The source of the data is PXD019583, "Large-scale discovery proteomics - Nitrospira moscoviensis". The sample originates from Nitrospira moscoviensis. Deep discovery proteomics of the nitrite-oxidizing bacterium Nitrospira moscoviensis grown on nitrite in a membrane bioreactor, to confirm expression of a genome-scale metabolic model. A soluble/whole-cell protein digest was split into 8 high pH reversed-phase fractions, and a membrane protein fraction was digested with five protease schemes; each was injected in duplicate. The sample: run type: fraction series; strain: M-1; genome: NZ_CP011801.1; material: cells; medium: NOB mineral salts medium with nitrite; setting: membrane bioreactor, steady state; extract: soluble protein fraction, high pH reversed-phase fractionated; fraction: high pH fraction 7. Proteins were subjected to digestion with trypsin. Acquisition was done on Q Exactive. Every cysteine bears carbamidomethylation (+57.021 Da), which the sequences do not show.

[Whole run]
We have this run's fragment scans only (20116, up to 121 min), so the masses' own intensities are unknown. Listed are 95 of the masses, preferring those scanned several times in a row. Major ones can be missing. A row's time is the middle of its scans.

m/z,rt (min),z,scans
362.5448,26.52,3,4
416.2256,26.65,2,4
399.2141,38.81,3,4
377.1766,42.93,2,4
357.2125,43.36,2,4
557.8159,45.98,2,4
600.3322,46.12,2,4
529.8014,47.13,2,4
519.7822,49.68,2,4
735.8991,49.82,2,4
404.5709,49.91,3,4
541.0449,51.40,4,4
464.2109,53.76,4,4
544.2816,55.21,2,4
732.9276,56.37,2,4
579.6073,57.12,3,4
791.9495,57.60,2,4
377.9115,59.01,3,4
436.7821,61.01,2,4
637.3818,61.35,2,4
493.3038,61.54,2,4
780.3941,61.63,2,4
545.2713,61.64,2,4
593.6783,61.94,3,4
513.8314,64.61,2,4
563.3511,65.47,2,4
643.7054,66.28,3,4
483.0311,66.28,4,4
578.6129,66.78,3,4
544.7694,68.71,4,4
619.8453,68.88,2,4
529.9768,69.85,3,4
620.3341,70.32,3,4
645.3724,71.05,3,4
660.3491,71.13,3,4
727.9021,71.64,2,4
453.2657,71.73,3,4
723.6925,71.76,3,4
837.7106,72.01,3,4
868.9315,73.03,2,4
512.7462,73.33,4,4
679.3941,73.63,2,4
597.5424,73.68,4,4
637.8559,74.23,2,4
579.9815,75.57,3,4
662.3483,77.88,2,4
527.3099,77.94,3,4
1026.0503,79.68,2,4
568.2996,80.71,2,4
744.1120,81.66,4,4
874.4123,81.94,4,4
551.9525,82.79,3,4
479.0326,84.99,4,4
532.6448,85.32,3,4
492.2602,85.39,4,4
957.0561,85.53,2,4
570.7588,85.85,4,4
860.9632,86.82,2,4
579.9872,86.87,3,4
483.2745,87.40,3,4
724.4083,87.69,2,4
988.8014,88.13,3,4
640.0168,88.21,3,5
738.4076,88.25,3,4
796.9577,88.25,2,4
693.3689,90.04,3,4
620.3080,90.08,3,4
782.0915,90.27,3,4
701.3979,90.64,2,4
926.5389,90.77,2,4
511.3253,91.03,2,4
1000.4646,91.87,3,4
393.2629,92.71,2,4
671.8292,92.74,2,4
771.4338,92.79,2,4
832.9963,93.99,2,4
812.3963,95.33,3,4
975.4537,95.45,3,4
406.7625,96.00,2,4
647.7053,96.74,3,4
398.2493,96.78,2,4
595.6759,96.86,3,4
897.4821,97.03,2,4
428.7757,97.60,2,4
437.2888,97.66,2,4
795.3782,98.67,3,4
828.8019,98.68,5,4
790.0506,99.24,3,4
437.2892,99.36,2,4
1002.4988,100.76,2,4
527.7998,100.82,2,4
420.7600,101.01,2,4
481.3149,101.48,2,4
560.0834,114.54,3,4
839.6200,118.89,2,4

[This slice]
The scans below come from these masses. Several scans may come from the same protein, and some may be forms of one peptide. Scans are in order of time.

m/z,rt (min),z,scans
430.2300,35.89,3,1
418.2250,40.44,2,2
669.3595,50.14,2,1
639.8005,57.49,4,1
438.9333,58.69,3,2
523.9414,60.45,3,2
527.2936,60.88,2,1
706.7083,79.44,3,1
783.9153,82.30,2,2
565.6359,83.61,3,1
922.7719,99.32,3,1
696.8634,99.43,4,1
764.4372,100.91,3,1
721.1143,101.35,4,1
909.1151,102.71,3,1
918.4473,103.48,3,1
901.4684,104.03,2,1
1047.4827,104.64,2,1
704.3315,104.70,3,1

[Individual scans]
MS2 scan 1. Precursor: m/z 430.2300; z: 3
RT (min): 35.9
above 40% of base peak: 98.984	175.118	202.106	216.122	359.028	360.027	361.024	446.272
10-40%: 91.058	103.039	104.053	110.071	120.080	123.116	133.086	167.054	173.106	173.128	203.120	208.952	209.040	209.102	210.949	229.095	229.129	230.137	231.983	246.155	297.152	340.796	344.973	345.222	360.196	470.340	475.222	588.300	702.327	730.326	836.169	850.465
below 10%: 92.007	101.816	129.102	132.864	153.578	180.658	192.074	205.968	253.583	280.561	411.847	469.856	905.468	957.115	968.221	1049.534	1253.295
Suggested sequence: MVAHSGFITVAR
Posterior probability: 0.99
Competing matches: none found
Protein: tRNA (adenine(58)-N(1))-methyltransferase TrmI (trmI, A0A0K2G779)
Explained peaks: {"104.053": "imm(M)", "110.071": "imm(H)", "120.080": "imm(F)", "175.118": "y1", "203.120": "a2", "229.129": "y2-NH3", "246.155": "y2", "345.222": "y3", "446.272": "y4", "730.326": "b7", "850.465": "y8"}

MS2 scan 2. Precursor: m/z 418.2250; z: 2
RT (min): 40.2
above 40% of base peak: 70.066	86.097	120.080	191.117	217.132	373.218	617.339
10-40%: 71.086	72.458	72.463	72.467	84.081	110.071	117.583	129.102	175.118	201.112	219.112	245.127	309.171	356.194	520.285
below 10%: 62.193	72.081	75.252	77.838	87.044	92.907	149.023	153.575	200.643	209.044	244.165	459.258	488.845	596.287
Suggested sequence: FAPFPTR
Posterior probability: 0.98
Competing matches: none found
Protein: Transcription-repair-coupling factor (mfd, A0A0K2GJ73)
Explained peaks: {"70.066": "imm(P)", "120.080": "imm(F)", "175.118": "y1", "191.117": "a2", "217.132": "internal-PF-CO", "219.112": "b2", "245.127": "internal-PF", "309.171": "y5^2", "356.194": "y3-NH3", "373.218": "y3", "520.285": "y4", "617.339": "y5"}

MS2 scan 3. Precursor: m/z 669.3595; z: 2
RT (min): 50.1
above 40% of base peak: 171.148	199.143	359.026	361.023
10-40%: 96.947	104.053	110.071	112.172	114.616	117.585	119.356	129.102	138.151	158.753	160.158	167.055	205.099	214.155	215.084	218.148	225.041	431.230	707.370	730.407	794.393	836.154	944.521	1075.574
Suggested sequence: VVMTLSGAM(ox)TIAK
Posterior probability: 0.90
Competing matches: none found
Protein: Putative Deoxyhypusine synthase (NITMOv2_4302, A0A0K2GII3)
Explained peaks: {"104.053": "imm(M)", "129.102": "y1-H2O", "171.148": "a2", "199.143": "b2", "218.148": "y2", "431.230": "b4", "707.370": "y7", "730.407": "y8-CH4SO", "1075.574": "y11-CH4SO"}

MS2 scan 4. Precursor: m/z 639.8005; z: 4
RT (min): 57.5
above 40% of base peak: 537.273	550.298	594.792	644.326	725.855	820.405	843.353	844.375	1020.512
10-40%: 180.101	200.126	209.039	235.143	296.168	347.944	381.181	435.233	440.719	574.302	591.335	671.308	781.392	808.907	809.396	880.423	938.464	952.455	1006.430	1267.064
Suggested sequence: no peptide assigned

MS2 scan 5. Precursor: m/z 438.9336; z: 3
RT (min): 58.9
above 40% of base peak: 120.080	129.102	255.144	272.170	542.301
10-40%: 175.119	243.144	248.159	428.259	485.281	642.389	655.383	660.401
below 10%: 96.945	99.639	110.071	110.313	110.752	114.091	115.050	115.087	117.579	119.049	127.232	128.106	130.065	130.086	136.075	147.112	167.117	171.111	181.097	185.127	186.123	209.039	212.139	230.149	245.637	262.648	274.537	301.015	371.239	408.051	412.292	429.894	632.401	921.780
Suggested sequence: KLGIFTIGGGVPR
Posterior probability: 0.99
Competing matches: none found
Protein: Putative Deoxyhypusine synthase (NITMOv2_4302, A0A0K2GII3)
Explained peaks: {"115.050": "internal-GG", "120.080": "imm(F)", "171.111": "internal-LG", "175.119": "y1", "186.123": "y3^2", "243.144": "y5^2", "255.144": "y2-NH3", "272.170": "y2", "371.239": "y3", "412.292": "b4", "428.259": "y4", "485.281": "y5", "542.301": "y6", "642.389": "b6-H2O", "655.383": "y7", "660.401": "b6"}

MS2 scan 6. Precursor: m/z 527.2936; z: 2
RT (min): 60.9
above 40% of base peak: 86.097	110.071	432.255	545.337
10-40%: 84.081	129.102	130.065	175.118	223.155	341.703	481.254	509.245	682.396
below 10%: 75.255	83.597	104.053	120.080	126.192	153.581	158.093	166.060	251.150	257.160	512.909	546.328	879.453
Suggested sequence: (pyro)-QFLHISAVR
Posterior probability: 0.99
Competing matches: none found
Protein: Trehalose synthase (treT, A0A0K2GH21)
Explained peaks: {"86.097": "imm(L/I)", "110.071": "imm(H)", "120.080": "imm(F)", "158.093": "y1-NH3", "175.118": "y1", "223.155": "internal-LH-CO", "251.150": "internal-LH", "257.160": "y2-NH3", "341.703": "y6^2", "432.255": "y4", "481.254": "a4", "509.245": "b4", "545.337": "y5", "682.396": "y6"}

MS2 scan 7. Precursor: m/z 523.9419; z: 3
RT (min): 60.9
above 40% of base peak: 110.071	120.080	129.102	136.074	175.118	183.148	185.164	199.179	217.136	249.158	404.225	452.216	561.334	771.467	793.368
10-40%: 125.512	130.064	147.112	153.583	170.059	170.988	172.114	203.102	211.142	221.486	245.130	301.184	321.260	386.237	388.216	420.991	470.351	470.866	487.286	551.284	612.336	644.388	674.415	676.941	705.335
Suggested sequence: KISSFDDLLVAM(ox)SK
Posterior probability: 0.90
Competing matches: none found
Protein: Putative Deoxyhypusine synthase (NITMOv2_4302, A0A0K2GII3)
Explained peaks: {"120.080": "imm(F)", "129.102": "y1-H2O", "147.112": "y1", "388.216": "y4-CH4SO", "452.216": "y4", "487.286": "y5-CH4SO", "551.284": "y5", "793.368": "b7"}

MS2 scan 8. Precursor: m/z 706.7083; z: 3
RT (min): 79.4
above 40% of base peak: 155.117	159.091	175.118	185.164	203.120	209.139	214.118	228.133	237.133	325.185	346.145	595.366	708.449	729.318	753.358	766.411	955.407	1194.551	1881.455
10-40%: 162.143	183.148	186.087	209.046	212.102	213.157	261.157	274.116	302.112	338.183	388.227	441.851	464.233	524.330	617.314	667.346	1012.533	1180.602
Suggested sequence: HVFETDPELGANVLAVLHR selected as M+1
Posterior probability: 0.90
Competing matches: none found
Protein: Putative O-methyltransferase, family 2 (NITMOv2_3654, A0A0K2GGH7)
Explained peaks: {"175.118": "y1", "209.139": "a2", "237.133": "b2", "524.330": "y4", "595.366": "y5", "708.449": "y6", "729.318": "b6", "753.358": "b14-NH3^2", "955.407": "b8"}

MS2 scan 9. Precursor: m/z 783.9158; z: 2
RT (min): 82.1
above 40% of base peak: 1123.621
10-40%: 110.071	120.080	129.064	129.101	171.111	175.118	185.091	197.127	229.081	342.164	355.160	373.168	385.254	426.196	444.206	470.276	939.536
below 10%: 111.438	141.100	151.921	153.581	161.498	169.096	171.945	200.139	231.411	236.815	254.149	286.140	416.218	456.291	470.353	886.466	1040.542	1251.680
Suggested sequence: SDLGAPSPSWLAPLR
Posterior probability: 0.99
Competing matches: none found
Protein: Transcription-repair-coupling factor (mfd, A0A0K2GJ73)
Explained peaks: {"129.064": "internal-GA", "141.100": "internal-AP-CO", "169.096": "internal-AP", "171.111": "internal-LG", "175.118": "y1", "185.091": "internal-PS", "286.140": "internal-DLG", "355.160": "b4-H2O", "373.168": "b4", "385.254": "y3", "426.196": "b5-H2O", "444.206": "b5", "456.291": "y4", "470.276": "y8^2", "939.536": "y8", "1123.621": "y10", "1251.680": "y12"}

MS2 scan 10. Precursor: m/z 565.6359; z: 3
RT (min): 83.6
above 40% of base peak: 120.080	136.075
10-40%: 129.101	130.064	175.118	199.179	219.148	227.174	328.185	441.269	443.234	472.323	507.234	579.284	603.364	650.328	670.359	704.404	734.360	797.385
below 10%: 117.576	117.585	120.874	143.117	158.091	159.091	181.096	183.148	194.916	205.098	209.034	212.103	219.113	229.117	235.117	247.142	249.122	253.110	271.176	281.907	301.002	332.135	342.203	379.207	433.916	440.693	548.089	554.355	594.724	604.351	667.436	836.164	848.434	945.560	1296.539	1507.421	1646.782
Suggested sequence: VFEAGTGSGALTMALLR selected as M+1
Posterior probability: 0.90
Competing matches: none found
Protein: tRNA (adenine(58)-N(1))-methyltransferase TrmI (trmI, A0A0K2G779)
Explained peaks: {"120.080": "imm(F)", "158.091": "y1-NH3", "175.118": "y1", "219.148": "a2", "247.142": "b2", "271.176": "y2-NH3", "472.323": "y4", "603.364": "y5", "704.404": "y6", "945.560": "y9"}

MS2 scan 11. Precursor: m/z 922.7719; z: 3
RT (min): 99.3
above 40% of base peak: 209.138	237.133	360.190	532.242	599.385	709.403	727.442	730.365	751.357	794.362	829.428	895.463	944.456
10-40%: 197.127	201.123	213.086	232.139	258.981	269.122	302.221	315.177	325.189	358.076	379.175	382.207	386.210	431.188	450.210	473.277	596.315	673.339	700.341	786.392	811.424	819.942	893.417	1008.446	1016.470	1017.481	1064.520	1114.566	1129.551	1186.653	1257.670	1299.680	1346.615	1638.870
Suggested sequence: HVPVYIPAFTDSEMGLDVGTWAM(ox)GR selected as M+1
Posterior probability: 0.90
Competing matches: none found
Protein: Putative Deoxyhypusine synthase (NITMOv2_4302, A0A0K2GII3)
Explained peaks: {"209.138": "a2", "232.139": "y2", "237.133": "b2", "315.177": "y3-CH4SO", "360.190": "internal-PVY", "379.175": "y3", "386.210": "y4-CH4SO", "450.210": "y4", "473.277": "internal-PVYI", "596.315": "b5", "673.339": "y6-CH4SO", "709.403": "b6", "794.362": "y7", "829.428": "y8-CH4SO", "893.417": "y8", "944.456": "y9-CH4SO", "1008.446": "y9"}

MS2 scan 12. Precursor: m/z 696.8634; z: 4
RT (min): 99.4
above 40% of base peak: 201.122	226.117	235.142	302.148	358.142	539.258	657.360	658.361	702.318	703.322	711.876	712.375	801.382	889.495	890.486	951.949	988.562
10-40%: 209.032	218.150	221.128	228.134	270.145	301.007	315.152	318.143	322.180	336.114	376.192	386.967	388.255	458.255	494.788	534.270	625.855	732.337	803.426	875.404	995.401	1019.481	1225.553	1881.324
Suggested sequence: AATFLSSLEDLNVGDYVVHVQHGLAK selected as M+1
Posterior probability: 0.60
Competing matches: none found
Protein: Transcription-repair-coupling factor (mfd, A0A0K2GJ73), if the peptide is right
Explained peaks: {"201.122": "y2-NH3", "218.150": "y2", "226.117": "b3-H2O", "388.255": "y4", "494.788": "y9^2", "625.855": "y11^2", "711.876": "y13^2", "712.375": "y13^2 M+1", "889.495": "y8", "988.562": "y9"}

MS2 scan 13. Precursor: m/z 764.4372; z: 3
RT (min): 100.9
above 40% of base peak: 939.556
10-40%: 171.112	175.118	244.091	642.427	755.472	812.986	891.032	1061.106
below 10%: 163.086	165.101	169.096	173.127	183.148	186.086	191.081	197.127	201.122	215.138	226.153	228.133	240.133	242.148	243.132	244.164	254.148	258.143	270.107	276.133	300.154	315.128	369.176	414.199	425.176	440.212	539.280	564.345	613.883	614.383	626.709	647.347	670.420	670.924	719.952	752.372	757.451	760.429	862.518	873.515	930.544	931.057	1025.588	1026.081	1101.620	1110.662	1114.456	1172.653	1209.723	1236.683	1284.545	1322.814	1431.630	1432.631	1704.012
Suggested sequence: AVAGDPGVDAVLVTIRDGVLVVR
Posterior probability: 0.99
Competing matches: none found
Protein: O-methyltransferase MdmC (mdmC, A0A0K2G8R7)
Explained peaks: {"171.112": "b2", "173.127": "internal-VT-CO", "175.118": "y1", "197.127": "internal-TI-H2O", "201.122": "internal-VT", "215.138": "internal-TI", "228.133": "internal-VAG", "242.148": "b3", "244.091": "internal-AGD", "254.148": "internal-PGV", "270.107": "internal-GDP", "369.176": "internal-DPGV", "414.199": "b5", "440.212": "internal-PGVDA", "539.280": "internal-PGVDAV", "564.345": "y10^2", "613.883": "y11^2", "614.383": "y11^2 M+1", "642.427": "y6", "670.420": "y12^2", "670.924": "y12^2 M+1", "719.952": "y13^2", "755.472": "y14^2", "757.451": "y7", "812.986": "y15^2", "862.518": "y16^2", "891.032": "y17^2", "930.544": "y18-H2O^2", "939.556": "y18^2", "1025.588": "y20^2", "1061.106": "y21^2", "1101.620": "y22-H2O^2", "1110.662": "y10-NH3", "1209.723": "y11-NH3", "1322.814": "y12-NH3"}

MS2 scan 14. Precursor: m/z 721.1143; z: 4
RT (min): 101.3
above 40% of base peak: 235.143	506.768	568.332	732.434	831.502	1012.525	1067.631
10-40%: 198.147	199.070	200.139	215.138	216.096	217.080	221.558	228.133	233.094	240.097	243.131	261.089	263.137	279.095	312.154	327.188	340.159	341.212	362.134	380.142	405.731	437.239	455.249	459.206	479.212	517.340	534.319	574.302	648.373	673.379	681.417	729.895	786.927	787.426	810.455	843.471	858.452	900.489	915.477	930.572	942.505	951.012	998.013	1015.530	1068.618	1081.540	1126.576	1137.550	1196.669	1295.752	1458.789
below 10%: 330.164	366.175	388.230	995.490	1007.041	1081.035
Suggested sequence: VYDTLEMETNLNYVEHVVSQTLKR
Posterior probability: 0.99
Competing matches: none found
Protein: Putative Deoxyhypusine synthase (NITMOv2_4302, A0A0K2GII3)
Explained peaks: {"200.139": "y3-NH3^2", "235.143": "a2", "263.137": "b2", "312.154": "internal-DTL-H2O", "330.164": "internal-DTL", "362.134": "internal-MET", "366.175": "internal-VEH", "380.142": "internal-YDT", "459.206": "internal-DTLE", "479.212": "b4", "517.340": "y4", "534.319": "y9^2", "648.373": "y11^2", "729.895": "y12^2", "732.434": "y6", "786.927": "y13^2", "831.502": "y7", "843.471": "y14^2", "900.489": "y15^2", "930.572": "y8", "942.505": "y16-NH3^2", "951.012": "y16^2", "1015.530": "y17^2", "1067.631": "y9", "1196.669": "y10", "1295.752": "y11", "1458.789": "y12"}

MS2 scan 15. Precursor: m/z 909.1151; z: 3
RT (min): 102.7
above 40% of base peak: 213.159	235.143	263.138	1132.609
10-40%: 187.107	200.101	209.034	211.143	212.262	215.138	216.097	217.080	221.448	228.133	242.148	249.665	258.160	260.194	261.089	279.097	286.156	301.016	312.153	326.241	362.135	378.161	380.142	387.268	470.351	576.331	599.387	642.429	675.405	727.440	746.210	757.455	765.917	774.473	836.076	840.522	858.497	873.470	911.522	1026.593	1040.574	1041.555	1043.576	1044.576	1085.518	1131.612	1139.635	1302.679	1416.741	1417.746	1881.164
Relative to scan 14, the neutral mass is about 156.10 Da lighter. The peaks in common include that scan's b2. Moved by the same mass: scan 14's y6 to 576.331 (y5 here), y7 to 675.405 (y6 here), y8 to 774.473 (y7 here), y9 to 911.522 (y8 here), y10 to 1040.574 (y9 here).
Suggested sequence: VYDTLEMETNLNYVEHVVSQTLK
Posterior probability: 0.90
Competing matches: none found
Protein: Putative Deoxyhypusine synthase (NITMOv2_4302, A0A0K2GII3)
Explained peaks: {"235.143": "a2", "260.194": "y2", "263.138": "b2", "362.135": "internal-MET", "378.161": "b3", "380.142": "internal-YDT", "576.331": "y5", "675.405": "y6", "757.455": "y7-NH3", "774.473": "y7", "911.522": "y8", "1040.574": "y9", "1139.635": "y10", "1302.679": "y11", "1416.741": "y12", "1417.746": "y12 M+1"}

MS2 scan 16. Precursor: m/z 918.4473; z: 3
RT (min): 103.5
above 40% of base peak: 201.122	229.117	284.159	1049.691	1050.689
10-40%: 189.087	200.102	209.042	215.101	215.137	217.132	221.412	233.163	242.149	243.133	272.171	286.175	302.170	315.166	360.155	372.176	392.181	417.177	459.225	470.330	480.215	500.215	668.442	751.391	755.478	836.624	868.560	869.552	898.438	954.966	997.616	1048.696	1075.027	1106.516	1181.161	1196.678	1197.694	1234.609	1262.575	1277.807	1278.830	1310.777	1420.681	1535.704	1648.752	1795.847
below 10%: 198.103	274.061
Suggested sequence: DLTGPFDVIFIDADKTNYLNYYR
Posterior probability: 0.90
Competing matches: none found
Protein: O-methyltransferase MdmC (mdmC, A0A0K2G8R7)
Explained peaks: {"201.122": "a2", "229.117": "b2", "302.170": "a3", "315.166": "internal-ADK", "360.155": "internal-PFD", "417.177": "internal-GPFD", "898.438": "y14^2", "954.966": "y15^2", "1106.516": "y8", "1234.609": "y9", "1420.681": "y11", "1535.704": "y12", "1795.847": "y14"}

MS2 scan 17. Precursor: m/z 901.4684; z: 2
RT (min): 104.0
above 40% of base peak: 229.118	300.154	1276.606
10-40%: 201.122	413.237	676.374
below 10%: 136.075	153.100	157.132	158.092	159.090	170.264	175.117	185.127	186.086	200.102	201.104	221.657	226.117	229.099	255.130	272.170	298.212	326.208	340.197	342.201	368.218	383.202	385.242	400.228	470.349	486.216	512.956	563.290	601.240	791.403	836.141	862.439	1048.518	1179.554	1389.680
Suggested sequence: DLALIPMWADIYPGAR
Posterior probability: 0.99
Competing matches: none found
Protein: tRNA (adenine(58)-N(1))-methyltransferase TrmI (trmI, A0A0K2G779)
Explained peaks: {"136.075": "imm(Y)", "157.132": "internal-LA-CO", "158.092": "y1-NH3", "159.090": "imm(W)", "175.117": "y1", "185.127": "internal-LA", "201.104": "internal-PM-CO", "201.122": "a2", "226.117": "internal-PGA", "229.099": "internal-PM", "229.118": "b2", "298.212": "internal-LAL", "300.154": "b3", "383.202": "y4-NH3", "385.242": "a4", "400.228": "y4", "413.237": "b4", "486.216": "internal-PMWA", "563.290": "y5", "601.240": "internal-PMWAD", "676.374": "y6", "791.403": "y7", "862.439": "y8", "1048.518": "y9", "1179.554": "y10", "1276.606": "y11", "1389.680": "y12"}

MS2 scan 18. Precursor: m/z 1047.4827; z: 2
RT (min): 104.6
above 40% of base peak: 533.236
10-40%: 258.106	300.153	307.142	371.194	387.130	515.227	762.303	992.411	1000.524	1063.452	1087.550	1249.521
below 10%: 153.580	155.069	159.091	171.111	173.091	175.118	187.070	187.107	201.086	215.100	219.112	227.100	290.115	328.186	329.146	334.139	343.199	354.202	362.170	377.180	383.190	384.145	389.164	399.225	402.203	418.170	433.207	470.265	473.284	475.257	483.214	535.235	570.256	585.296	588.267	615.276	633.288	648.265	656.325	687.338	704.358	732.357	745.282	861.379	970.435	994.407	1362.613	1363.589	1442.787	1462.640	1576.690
Suggested sequence: LGEAFDVLWAMVNDPECK
Posterior probability: 0.99
Competing matches: none found
Protein: Putative Deoxyhypusine synthase (NITMOv2_4302, A0A0K2GII3)
Explained peaks: {"159.091": "imm(W)", "171.111": "b2", "173.091": "internal-EA-CO", "187.070": "internal-GE", "187.107": "internal-DV-CO", "201.086": "internal-EA", "215.100": "internal-DV", "219.112": "internal-AF", "227.100": "internal-PE", "258.106": "internal-GEA", "290.115": "y2-NH3", "300.153": "b3", "307.142": "y2", "328.186": "internal-DVL", "329.146": "internal-VND", "334.139": "internal-AFD", "362.170": "internal-FDV", "371.194": "b4", "387.130": "internal-PEC", "389.164": "internal-WAM", "418.170": "y3-H2O", "433.207": "internal-AFDV", "515.227": "y4-H2O", "533.236": "y4", "615.276": "b6-H2O", "633.288": "b6", "648.265": "y5", "704.358": "a7", "732.357": "b7", "745.282": "y6-NH3", "762.303": "y6", "861.379": "y7", "992.411": "y8", "1063.452": "y9", "1249.521": "y10", "1362.613": "y11", "1576.690": "y13"}

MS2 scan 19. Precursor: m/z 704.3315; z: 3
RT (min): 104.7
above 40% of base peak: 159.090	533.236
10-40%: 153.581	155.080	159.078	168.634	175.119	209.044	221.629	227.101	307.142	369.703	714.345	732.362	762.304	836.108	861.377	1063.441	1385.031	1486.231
Suggested sequence: LGEAFDVLW(ox)AMVNDPECK selected as M+1
Posterior probability: 0.50
Competing matches: LGEAFDVLWAM(ox)VNDPECK selected as M+1 0.40
The site of the modification is ambiguous.
Protein: Putative Deoxyhypusine synthase (NITMOv2_4302, A0A0K2GII3)
Explained peaks (first sequence): {"159.090": "imm(W)", "227.101": "internal-PE", "307.142": "y2", "533.236": "y4", "714.345": "b7-H2O", "732.362": "b7", "762.304": "y6", "861.377": "y7", "1063.441": "y9"}

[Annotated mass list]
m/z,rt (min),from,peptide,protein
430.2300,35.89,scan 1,MVAHSGFITVAR,trmI
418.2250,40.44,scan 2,FAPFPTR,mfd
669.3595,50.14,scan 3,VVMTLSGAM(ox)TIAK,Putative Deoxyhypusine synthase (A0A0K2GII3)
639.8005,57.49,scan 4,unknown,-
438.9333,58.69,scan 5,KLGIFTIGGGVPR,Putative Deoxyhypusine synthase (A0A0K2GII3)
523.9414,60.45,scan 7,KISSFDDLLVAM(ox)SK,Putative Deoxyhypusine synthase (A0A0K2GII3)
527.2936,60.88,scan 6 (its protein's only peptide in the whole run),(pyro)-QFLHISAVR,treT (rests on one peptide)
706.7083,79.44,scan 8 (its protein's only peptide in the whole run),HVFETDPELGANVLAVLHR selected as M+1,"Putative O-methyltransferase, family 2 (A0A0K2GGH7) (rests on one peptide)"
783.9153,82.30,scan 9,SDLGAPSPSWLAPLR,mfd
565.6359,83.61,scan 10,VFEAGTGSGALTMALLR selected as M+1,trmI
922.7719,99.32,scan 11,HVPVYIPAFTDSEMGLDVGTWAM(ox)GR selected as M+1,Putative Deoxyhypusine synthase (A0A0K2GII3)
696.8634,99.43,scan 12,AATFLSSLEDLNVGDYVVHVQHGLAK selected as M+1 (uncertain),"mfd, if the peptide is right"
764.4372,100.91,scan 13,AVAGDPGVDAVLVTIRDGVLVVR,mdmC
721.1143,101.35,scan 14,VYDTLEMETNLNYVEHVVSQTLKR,Putative Deoxyhypusine synthase (A0A0K2GII3)
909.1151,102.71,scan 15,VYDTLEMETNLNYVEHVVSQTLK,Putative Deoxyhypusine synthase (A0A0K2GII3)
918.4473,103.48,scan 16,DLTGPFDVIFIDADKTNYLNYYR,mdmC
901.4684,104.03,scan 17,DLALIPMWADIYPGAR,trmI
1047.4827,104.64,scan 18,LGEAFDVLWAMVNDPECK,Putative Deoxyhypusine synthase (A0A0K2GII3)
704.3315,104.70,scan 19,LGEAFDVLW(ox)AMVNDPECK selected as M+1 (site uncertain),Putative Deoxyhypusine synthase (A0A0K2GII3)

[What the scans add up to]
- Scans 1, 10 and 17: 3 peptides of tRNA (adenine(58)-N(1))-methyltransferase TrmI (trmI, A0A0K2G779). These scans cover residues 84-116 and 247-258 of its 292 residues.
- Scans 2 and 9: 2 peptides of Transcription-repair-coupling factor (mfd, A0A0K2GJ73). These scans cover residues 2-16 and 676-682 of its 1155 residues. Scan 12 may belong here too.
- Scans 3, 5, 7, 11, 14, 15, 18 and 19: 7 peptides of Putative Deoxyhypusine synthase (NITMOv2_4302, A0A0K2GII3). These scans cover residues 24-37, 45-75, 131-154, 191-215 and 261-273 of its 368 residues.
- Scans 13 and 16: 2 peptides of O-methyltransferase MdmC (mdmC, A0A0K2G8R7). These scans cover residues 125-147 and 189-211 of its 213 residues.